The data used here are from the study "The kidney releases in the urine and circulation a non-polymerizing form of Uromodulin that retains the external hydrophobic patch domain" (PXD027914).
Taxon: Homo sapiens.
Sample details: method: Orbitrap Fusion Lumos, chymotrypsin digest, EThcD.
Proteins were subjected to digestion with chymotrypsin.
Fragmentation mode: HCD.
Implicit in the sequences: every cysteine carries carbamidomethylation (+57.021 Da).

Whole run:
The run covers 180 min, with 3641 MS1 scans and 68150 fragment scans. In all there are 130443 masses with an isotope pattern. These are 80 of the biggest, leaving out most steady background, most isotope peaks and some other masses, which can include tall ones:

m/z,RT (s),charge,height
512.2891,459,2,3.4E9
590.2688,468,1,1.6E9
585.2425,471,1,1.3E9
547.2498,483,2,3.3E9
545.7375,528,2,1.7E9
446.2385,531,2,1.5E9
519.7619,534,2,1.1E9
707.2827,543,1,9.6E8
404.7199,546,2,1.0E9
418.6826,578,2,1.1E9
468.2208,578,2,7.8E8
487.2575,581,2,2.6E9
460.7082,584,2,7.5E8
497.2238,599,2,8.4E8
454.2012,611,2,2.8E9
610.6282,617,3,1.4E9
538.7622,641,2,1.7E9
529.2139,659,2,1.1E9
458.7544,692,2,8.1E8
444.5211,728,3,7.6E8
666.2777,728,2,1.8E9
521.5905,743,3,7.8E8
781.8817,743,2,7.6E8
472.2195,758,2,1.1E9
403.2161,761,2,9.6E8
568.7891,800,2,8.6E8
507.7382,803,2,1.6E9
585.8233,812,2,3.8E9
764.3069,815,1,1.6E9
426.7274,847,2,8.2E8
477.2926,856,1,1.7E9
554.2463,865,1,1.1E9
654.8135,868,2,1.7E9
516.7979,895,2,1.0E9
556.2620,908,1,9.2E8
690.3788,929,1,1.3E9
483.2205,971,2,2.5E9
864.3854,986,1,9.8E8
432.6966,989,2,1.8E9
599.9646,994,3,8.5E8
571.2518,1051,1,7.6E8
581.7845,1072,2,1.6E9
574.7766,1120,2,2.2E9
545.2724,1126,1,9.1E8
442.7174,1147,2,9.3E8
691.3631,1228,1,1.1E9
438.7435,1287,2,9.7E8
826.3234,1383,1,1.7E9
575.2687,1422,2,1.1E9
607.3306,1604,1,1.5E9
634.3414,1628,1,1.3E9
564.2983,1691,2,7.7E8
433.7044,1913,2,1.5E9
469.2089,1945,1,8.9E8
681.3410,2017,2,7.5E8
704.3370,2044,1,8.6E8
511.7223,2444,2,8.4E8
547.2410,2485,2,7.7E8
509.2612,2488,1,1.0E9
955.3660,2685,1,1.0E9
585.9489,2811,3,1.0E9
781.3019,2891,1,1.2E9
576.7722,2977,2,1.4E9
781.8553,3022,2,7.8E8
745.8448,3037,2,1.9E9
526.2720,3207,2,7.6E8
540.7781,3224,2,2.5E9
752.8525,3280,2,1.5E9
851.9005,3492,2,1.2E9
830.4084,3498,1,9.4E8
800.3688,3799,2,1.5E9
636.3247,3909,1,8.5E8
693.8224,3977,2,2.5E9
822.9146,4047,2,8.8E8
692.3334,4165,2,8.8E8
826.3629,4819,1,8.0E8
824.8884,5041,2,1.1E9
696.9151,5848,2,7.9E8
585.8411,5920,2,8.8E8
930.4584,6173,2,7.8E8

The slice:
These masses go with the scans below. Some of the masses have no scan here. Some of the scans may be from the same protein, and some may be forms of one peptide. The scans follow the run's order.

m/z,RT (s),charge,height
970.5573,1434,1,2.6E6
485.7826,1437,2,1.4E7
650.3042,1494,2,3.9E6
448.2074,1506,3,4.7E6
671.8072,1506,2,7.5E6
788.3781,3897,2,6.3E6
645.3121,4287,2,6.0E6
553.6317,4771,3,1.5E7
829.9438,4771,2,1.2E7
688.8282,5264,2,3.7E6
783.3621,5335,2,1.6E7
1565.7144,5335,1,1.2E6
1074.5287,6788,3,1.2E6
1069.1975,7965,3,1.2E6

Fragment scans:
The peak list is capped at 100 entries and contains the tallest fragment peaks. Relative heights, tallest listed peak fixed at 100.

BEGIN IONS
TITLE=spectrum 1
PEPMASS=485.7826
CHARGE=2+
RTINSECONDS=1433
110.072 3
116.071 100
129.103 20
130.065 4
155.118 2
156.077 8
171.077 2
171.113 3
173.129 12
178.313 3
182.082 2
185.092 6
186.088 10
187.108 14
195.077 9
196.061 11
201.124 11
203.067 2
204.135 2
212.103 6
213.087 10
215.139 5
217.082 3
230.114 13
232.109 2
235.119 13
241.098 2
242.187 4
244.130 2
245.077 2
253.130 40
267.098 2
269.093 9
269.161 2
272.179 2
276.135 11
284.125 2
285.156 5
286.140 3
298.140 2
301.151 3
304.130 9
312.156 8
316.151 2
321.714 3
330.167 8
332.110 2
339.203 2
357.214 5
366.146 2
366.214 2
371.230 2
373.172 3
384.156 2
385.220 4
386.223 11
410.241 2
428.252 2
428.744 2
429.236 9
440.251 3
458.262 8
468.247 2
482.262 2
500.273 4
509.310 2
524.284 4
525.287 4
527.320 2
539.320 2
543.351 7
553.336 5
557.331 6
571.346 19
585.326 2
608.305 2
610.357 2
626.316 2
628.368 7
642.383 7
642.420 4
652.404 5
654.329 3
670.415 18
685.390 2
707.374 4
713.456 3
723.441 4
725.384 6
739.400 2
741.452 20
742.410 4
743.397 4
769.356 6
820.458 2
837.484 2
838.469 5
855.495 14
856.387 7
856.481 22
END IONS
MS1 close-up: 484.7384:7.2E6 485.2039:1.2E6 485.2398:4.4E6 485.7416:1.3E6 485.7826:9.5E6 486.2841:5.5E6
Peak annotations: y1 116.07, b7 741.45, b5 571.35, b6 670.42, b8 855.50, y2 230.11, y2-NH3 213.09, internal DTIV 429.24, b4 458.26, internal DTI 330.17, internal DTI-H2O 312.16, a5 543.35, y2-H2O 212.10, internal VAN 285.16, b3 357.21, b5-H2O 553.34, b8-NH3 838.47, b6-H2O 652.40, b2 242.19, b7-H2O 723.44, a6 642.42, a7 713.46, b4-H2O 440.25, y3 301.15, y3-NH3 284.13, b8-H2O 837.48, b8^2 428.25, b3-H2O 339.20, b7^2 371.23
Proposed peptide: IKDTIVANP 99%
Source protein: Prostate-specific antigen (KLK3, P07288)

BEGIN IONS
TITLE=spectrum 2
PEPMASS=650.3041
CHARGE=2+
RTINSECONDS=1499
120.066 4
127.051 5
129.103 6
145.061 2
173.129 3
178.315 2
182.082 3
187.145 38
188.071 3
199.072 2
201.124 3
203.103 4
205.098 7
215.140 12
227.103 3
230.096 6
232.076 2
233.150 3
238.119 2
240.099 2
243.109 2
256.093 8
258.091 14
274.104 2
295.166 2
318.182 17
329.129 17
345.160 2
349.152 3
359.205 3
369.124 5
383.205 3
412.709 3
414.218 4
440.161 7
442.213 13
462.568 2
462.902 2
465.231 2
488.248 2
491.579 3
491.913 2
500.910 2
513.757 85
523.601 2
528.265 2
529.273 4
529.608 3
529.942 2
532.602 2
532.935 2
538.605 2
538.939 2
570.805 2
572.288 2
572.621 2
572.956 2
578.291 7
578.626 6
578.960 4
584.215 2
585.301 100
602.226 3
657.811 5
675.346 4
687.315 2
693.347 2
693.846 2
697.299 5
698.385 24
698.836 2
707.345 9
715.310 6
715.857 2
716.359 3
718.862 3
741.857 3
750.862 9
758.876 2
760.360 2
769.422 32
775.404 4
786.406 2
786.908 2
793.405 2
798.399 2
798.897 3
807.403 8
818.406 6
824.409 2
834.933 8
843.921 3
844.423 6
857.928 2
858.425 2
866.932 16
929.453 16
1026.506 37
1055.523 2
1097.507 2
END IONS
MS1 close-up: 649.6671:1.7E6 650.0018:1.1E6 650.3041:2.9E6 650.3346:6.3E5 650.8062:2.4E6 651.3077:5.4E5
Peak annotations: y5 585.30, y9^2 513.76, y9 1026.51, y7 769.42, y6 698.39, internal PCA 329.13, y8 929.45, internal PC 258.09, internal PCAL 442.21, b3-H2O 256.09, internal PC-CO 230.10, b7 715.31, b7-H2O 697.30, b2-H2O 127.05, y2 203.10, y3 359.21, internal PER 383.21, b6 602.23, internal EP 227.10, b2 145.06, b6-H2O 584.22, y8^2 465.23, internal CAL 345.16, a7 687.32, b10 1097.51, b3 274.10, internal CA 232.08, y4 488.25
Proposed peptide: GSEPCALPERPS 99%
Source protein: Prostate-specific antigen (KLK3, P07288)

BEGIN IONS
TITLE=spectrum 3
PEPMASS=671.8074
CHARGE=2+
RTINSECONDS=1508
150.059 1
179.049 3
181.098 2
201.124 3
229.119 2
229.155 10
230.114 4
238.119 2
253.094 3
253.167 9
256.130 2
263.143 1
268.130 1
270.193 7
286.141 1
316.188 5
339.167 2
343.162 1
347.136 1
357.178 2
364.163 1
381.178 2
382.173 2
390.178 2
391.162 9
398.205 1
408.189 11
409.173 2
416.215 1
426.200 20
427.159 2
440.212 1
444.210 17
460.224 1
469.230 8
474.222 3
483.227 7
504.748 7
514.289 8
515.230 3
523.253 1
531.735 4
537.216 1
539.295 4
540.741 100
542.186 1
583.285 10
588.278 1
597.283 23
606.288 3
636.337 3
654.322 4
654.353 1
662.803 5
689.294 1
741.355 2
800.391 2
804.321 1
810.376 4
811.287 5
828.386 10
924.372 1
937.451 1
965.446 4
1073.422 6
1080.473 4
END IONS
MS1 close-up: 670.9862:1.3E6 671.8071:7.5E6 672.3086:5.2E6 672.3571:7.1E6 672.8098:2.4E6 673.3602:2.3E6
Peak annotations: b10^2 540.74, b11^2 597.28, b8 828.39, b2-NH3 253.17, b9^2 483.23, b2 270.19, y10 1073.42, p-H2O^2 662.80, b10-H2O^2 531.74, b6 654.32, b5 539.30, b9 965.45, b10 1080.47, b8-H2O 810.38, internal HD 253.09, y4 515.23, internal DL-CO 201.12, b9-H2O^2 474.22, internal DL 229.12, b7 741.36, a8 800.39, internal DSSH 427.16, y2 263.14, y1 150.06, b11-H2O^2 588.28, y6 689.29, y7 804.32, y10^2 537.22, a9 937.45
Proposed peptide: LRPGDDSSHDLM 99%
Source protein: Prostate-specific antigen (KLK3, P07288)

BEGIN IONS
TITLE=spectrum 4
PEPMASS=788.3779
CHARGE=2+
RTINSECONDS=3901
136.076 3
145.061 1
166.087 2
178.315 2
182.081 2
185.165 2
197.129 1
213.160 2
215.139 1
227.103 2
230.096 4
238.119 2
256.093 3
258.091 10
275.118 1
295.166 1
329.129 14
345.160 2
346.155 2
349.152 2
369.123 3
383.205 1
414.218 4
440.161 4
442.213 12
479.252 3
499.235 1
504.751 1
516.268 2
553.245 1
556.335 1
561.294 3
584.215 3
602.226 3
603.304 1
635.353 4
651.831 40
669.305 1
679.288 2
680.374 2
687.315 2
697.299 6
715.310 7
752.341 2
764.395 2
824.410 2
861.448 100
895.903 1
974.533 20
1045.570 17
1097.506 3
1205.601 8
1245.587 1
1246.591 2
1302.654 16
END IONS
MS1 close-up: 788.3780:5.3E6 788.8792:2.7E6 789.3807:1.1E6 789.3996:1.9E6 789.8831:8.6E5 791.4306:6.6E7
Relative to scan 2, this peptide measures about 276.15 Da heavier. Shared peaks include that scan's b2, b6, b7 and b10. Shifted by that mass: that scan's y2 to 479.25 (y4 here), y3 to 635.35 (y5 here), y4 to 764.40 (y6 here), y5 to 861.45 (y7 here), y6 to 974.53 (y8 here).
Peak annotations: y7 861.45, y11^2 651.83, y8 974.53, y9 1045.57, y11 1302.65, internal PCA 329.13, internal PCAL 442.21, internal PC 258.09, y10 1205.60, b7 715.31, b7-H2O 697.30, internal PC-CO 230.10, y5 635.35, b6 602.23, b3-H2O 256.09, immonium Y 136.08, b10 1097.51, y4 479.25, b6-H2O 584.22, a7 687.32, y1 182.08, internal PERPSL 680.37, y6 764.40, internal EP 227.10, internal CAL 345.16, internal PER 383.21, b2 145.06, y2 295.17, y10^2 603.30
Proposed peptide: GSEPCALPERPSLY 99%
Source protein: Prostate-specific antigen (KLK3, P07288)

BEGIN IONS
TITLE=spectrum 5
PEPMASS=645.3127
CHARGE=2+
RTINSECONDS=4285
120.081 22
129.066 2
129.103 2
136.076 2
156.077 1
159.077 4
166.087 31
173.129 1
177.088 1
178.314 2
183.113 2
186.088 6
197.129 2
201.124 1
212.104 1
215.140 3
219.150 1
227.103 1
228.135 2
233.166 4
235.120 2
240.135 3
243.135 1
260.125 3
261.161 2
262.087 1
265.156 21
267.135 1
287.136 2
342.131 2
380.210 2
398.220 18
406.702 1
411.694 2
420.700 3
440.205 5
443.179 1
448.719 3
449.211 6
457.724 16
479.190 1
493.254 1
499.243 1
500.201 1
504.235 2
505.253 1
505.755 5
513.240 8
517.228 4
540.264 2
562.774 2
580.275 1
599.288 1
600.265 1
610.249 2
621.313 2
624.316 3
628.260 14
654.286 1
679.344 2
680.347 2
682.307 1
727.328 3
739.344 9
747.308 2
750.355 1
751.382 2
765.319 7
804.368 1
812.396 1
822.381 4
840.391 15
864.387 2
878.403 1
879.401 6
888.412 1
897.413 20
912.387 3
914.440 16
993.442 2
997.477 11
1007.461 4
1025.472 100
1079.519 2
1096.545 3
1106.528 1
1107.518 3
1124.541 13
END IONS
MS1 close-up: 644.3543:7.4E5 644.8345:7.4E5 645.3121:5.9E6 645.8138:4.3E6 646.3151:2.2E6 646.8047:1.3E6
Peak annotations: b9 1025.47, y1 166.09, immonium F 120.08, y2 265.16, b8 897.41, b3 398.22, b7 840.39, internal PEDTGQ 628.26, b10 1124.54, a9 997.48, b6 739.34, b9^2 513.24, b8^2 449.21, internal GQ 186.09, b8-H2O 879.40, b8-H2O^2 440.21, b9-H2O 1007.46, internal TG 159.08, a2 233.17, b7-H2O 822.38, b5 624.32, a10 1096.55, b10-NH3 1107.52, b7^2 420.70, b9-H2O^2 504.24, internal TGQ 287.14, b2 261.16, internal PED 342.13, b7-H2O^2 411.69, internal HP 235.12, b3-H2O 380.21, b10^2 562.77, internal QV 228.14, internal PEDT 443.18, b10-H2O 1106.53, a7 812.40, internal PEDTG 500.20, internal HPED 479.19, internal PE 227.10
Proposed peptide: LFHPEDTGQVF 99%
Source protein: Prostate-specific antigen (KLK3, P07288)

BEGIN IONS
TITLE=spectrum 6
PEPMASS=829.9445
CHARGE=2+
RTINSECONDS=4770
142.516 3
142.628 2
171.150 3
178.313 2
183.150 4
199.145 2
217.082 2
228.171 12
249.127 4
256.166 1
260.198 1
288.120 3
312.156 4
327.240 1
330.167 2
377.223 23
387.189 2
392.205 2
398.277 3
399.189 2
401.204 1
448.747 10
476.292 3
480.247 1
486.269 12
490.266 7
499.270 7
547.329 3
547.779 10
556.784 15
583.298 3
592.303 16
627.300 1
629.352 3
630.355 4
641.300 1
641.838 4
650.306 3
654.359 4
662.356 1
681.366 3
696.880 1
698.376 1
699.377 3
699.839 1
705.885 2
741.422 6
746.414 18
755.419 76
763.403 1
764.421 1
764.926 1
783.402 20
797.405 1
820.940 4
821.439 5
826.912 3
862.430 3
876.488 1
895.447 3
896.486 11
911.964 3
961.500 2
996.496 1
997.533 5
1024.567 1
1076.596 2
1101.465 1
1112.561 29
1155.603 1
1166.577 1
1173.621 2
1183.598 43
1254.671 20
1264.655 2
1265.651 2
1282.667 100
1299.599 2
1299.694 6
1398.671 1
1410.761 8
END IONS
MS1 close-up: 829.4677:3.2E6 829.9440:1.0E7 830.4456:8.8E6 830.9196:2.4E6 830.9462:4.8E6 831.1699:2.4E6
Peak annotations: b12 1282.67, b14^2 755.42, b11 1183.60, b10 1112.56, y3 377.22, a12 1254.67, b7 783.40, b14-H2O^2 746.41, b11^2 592.30, b10^2 556.78, internal VK 228.17, b4 486.27, b8 896.49, b10-H2O^2 547.78, b8^2 448.75, b13 1410.76, b9-H2O^2 490.27, b9^2 499.27, p-NH3^2 821.44, b9 997.53, internal LSE-H2O 312.16, b12^2 641.84, b6 654.36, p-H2O^2 820.94, y2 249.13, y5 547.33, y4 476.29, internal AVKV 398.28, internal TDA 288.12, b11-H2O^2 583.30, b13^2 705.89, b7^2 392.21, internal LSE 330.17, y11 1173.62, b12-NH3 1265.65, b12-H2O 1264.66, internal SE 217.08, internal TDAV 387.19, internal PAELTD 627.30, internal LTDA 401.20, b13-H2O^2 696.88, y8 876.49, y6 662.36, y7 763.40, internal VKV 327.24, y11-H2O 1155.60, b11-NH3 1166.58
Proposed peptide: RLSEPAELTDAVKVM 99%
Source protein: Prostate-specific antigen (KLK3, P07288)

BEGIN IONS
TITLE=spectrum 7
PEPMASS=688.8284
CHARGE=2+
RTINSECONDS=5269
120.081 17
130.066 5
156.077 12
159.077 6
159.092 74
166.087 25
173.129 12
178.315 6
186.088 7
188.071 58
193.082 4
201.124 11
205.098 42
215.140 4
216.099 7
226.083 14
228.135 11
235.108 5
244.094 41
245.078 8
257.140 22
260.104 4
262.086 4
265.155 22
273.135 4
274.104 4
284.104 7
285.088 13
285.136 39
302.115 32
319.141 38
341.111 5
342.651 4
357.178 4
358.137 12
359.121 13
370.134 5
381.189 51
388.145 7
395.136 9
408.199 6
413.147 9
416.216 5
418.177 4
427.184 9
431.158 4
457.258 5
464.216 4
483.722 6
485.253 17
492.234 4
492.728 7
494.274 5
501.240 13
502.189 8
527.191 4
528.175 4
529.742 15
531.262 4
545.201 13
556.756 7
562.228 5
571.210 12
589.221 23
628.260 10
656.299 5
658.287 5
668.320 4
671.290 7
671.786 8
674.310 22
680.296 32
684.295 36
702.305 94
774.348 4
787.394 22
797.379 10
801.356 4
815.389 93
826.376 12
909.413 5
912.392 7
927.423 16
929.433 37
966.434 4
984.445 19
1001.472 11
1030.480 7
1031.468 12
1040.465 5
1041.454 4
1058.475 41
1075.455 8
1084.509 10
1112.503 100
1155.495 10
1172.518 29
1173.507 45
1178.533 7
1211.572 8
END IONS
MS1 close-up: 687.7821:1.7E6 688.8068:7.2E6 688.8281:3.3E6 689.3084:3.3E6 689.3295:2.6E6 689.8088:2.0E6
Relative to scan 5, this peptide measures about 87.03 Da heavier. The peaks in common include that scan's y1 and y2. Shifted by that mass, divided by the ion's charge: that scan's b3 to 485.25 (b4 here), b6 to 826.38 (b7 here), b7 to 927.42 (b8 here), b7^2 to 464.22 (b8^2 here), b8 to 984.45 (b9 here).
Peak annotations: b10 1112.50, y1 166.09, y2 265.16, b9 984.45, immonium F 120.08, b4 485.25, b8 927.42, b7 826.38, a2 173.13, b2 201.12, a10 1084.51, b11 1211.57, b10^2 556.76, b9^2 492.73, b9-H2O^2 483.72, a4 457.26, b8-H2O 909.41, b9-H2O 966.43, b8^2 464.22
Proposed peptide: SLFHPEDTGQVF 99%
Source protein: Prostate-specific antigen (KLK3, P07288)

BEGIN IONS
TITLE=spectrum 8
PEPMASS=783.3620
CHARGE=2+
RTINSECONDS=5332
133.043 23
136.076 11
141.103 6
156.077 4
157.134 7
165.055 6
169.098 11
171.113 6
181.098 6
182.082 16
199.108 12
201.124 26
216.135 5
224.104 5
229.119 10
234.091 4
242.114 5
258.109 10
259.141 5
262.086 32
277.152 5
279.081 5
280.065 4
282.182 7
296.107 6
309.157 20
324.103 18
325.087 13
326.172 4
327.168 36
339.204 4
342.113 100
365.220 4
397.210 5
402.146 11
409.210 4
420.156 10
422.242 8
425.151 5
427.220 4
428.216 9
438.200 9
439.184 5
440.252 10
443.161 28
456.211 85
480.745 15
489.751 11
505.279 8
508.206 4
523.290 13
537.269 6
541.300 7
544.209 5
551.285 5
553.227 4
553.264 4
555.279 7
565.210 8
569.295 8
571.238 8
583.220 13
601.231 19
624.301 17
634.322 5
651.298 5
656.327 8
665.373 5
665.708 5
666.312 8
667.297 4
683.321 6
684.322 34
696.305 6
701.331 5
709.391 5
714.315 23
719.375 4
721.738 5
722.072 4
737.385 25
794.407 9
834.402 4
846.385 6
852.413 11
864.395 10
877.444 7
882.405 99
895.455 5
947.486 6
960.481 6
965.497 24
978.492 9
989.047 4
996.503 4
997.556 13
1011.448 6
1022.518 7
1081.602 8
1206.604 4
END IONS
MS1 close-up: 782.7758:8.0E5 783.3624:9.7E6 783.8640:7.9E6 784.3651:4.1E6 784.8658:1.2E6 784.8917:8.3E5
Peak annotations: y2 342.11, y8 882.41, internal PTQE 456.21, internal PTQ 327.17, b6 684.32, internal TC 262.09, y3 443.16, a2 201.12, b9 965.50, y6 714.32, immonium C(cam) 133.04, internal PTQ-H2O 309.16, y5 601.23, y2-H2O 324.10, internal PTQEPA 624.30, y1 182.08, y5-H2O 583.22, internal PT 199.11, b8 852.41, immonium Y 136.08, internal PA 169.10, b2 229.12, y8-H2O 864.40, internal GTTC 420.16, internal LPTQ 440.25, internal QE 258.11, b6-H2O 666.31, a6 656.33, b5 555.28, internal PAL 282.18, b10 1022.52, internal PALGTT 541.30, b5-H2O 537.27, internal PA-CO 141.10, y9 1011.45, internal LG 171.11, internal PT-H2O 181.10, y6-H2O 696.31, b9-H2O 947.49, y4 544.21, y3-H2O 425.15, internal TC-CO 234.09, b3 326.17, b12-H2O 1206.60, b8-H2O 834.40, b6-NH3 667.30, internal PALG 339.20, internal PTQEP 553.26, b4 427.22, b4-H2O 409.21
Proposed peptide: DLPTQEPALGTTCY 99%
Source protein: Prostate-specific antigen (KLK3, P07288)

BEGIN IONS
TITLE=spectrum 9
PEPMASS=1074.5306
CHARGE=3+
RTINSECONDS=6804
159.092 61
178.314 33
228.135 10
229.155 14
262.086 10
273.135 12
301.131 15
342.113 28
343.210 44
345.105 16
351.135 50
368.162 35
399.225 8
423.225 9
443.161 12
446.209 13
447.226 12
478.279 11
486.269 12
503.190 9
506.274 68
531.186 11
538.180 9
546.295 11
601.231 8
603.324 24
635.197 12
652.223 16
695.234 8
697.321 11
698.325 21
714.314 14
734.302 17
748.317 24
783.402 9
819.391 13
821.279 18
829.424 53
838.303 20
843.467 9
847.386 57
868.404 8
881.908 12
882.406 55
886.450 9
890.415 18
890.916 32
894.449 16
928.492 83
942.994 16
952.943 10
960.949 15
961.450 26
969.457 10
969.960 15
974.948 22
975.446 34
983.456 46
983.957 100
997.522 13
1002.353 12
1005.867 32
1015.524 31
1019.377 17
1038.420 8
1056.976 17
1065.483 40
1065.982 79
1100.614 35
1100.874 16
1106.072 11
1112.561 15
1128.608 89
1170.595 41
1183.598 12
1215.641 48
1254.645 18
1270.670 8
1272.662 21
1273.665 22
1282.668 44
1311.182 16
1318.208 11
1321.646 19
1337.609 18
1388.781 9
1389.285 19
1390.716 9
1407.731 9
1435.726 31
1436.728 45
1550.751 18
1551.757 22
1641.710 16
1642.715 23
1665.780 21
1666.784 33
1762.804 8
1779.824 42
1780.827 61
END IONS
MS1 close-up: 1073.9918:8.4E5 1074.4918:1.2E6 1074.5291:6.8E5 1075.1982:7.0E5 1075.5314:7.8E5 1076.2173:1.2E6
Relative to scan 6, the neutral mass is about 1562.70 Da heavier. The peaks in common include scan 6's b4, b7, b10, b11 and b12.
Peak annotations: y8 882.41, b12 1282.67, b21^2 1170.60, y2 342.11, y17-H2O^2 961.45, b23^2 1254.65, y12 1337.61, b17^2 942.99, b24^2 1311.18, b10 1112.56, y6 714.31, y3 443.16, b4 486.27, b11 1183.60, b20^2 1106.07, b7 783.40, b16^2 886.45, y5 601.23
Proposed peptide: RLSEPAELTDAVKVM[+15.9949]DLPTQEPALGTTCY 99%
Source protein: Prostate-specific antigen (KLK3, P07288)

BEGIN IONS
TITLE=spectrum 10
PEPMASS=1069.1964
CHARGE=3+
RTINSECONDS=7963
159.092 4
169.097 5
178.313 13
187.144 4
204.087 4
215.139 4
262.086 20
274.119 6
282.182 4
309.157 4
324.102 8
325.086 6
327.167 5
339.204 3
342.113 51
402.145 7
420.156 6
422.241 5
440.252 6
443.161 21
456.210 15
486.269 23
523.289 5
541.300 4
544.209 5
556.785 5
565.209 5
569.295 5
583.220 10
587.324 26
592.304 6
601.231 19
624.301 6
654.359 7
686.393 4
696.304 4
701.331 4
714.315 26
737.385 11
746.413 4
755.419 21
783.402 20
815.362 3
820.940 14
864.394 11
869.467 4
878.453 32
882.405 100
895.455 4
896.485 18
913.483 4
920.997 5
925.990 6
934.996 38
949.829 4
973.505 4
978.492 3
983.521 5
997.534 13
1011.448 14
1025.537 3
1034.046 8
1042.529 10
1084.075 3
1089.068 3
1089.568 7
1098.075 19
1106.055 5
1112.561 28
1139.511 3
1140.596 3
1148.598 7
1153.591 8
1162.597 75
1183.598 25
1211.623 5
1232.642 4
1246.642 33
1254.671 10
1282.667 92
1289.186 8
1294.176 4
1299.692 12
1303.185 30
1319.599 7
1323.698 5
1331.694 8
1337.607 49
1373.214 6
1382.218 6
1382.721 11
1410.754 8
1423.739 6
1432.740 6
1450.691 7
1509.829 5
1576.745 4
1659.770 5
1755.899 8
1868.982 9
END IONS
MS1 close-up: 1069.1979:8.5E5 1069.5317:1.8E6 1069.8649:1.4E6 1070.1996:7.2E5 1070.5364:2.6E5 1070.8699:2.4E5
Relative to scan 9, the neutral mass is about 16.00 Da lighter. The peaks in common include that scan's b11, b12, y2, y3, y5, y6, y8 and y12. Shifted by that mass, divided by the ion's charge: that scan's b16^2 to 878.45, b17^2 to 935.00, b20^2 to 1098.08, b21^2 to 1162.60, b23^2 to 1246.64.
Peak annotations: y8 882.41, b12 1282.67, b21^2 1162.60, y2 342.11, y12 1337.61, b17^2 935.00, b23^2 1246.64, b16^2 878.45, b24^2 1303.19, b10 1112.56, y6 714.32, b11 1183.60, b4 486.27, y3 443.16, b14^2 755.42, internal TC 262.09, b7 783.40, y5 601.23, b20^2 1098.08, b8 896.49, internal PTQE 456.21, y9 1011.45, b15^2 820.94, b9 997.53, b26^2 iso1 1382.72, y8-H2O 864.39, a12 1254.67, y5-H2O 583.22, b17 1868.98, b13 1410.75, b21-H2O^2 1153.59, b25^2 1331.69, b16 1755.90, b19^2 1034.05, y2-H2O 324.10, y12-H2O 1319.60, b6 654.36, b20-NH3^2 1089.57, y13 1450.69, b11^2 592.30, b27-H2O^2 1423.74, b27^2 1432.74, internal GTTC 420.16, b26-H2O^2 1373.21, internal PTQEPA 624.30, b17-H2O^2 925.99, internal LPTQ 440.25, b26^2 1382.22, internal PTQ 327.17, b18^2 983.52, b14 1509.83, y4 544.21, b10^2 556.79, internal PA 169.10, y6-H2O 696.30, b24-H2O^2 1294.18, internal PALGTT 541.30, internal PAL 282.18, internal LT 215.14, internal LT-CO 187.14, b14-H2O^2 746.41, internal PTQ-H2O 309.16, b20-H2O^2 1089.07, y10 1139.51, b19-NH3^2 1025.54, internal PALG 339.20
Proposed peptide: RLSEPAELTDAVKVMDLPTQEPALGTTCY 99%
Source protein: Prostate-specific antigen (KLK3, P07288)

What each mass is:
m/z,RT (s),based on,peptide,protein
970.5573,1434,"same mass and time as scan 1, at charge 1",IKDTIVANP,KLK3
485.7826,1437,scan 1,IKDTIVANP,KLK3
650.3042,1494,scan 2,GSEPCALPERPS,KLK3
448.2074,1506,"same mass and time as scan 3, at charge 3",LRPGDDSSHDLM,KLK3
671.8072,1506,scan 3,LRPGDDSSHDLM,KLK3
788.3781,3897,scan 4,GSEPCALPERPSLY,KLK3
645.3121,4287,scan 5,LFHPEDTGQVF,KLK3
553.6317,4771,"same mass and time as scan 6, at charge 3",RLSEPAELTDAVKVM,KLK3
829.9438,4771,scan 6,RLSEPAELTDAVKVM,KLK3
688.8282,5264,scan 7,SLFHPEDTGQVF,KLK3
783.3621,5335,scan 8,DLPTQEPALGTTCY,KLK3
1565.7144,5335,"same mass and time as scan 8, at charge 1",DLPTQEPALGTTCY,KLK3
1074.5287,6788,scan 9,RLSEPAELTDAVKVM[+15.9949]DLPTQEPALGTTCY,KLK3
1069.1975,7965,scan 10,RLSEPAELTDAVKVMDLPTQEPALGTTCY,KLK3

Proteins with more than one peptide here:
- Scans 1, 2, 3, 4, 5, 6, 7, 8, 9 and 10: 9 peptides of Prostate-specific antigen (KLK3, P07288). These scans cover residues 79-90, 111-122, 125-153, 230-243 and 253-261 of its 261 residues.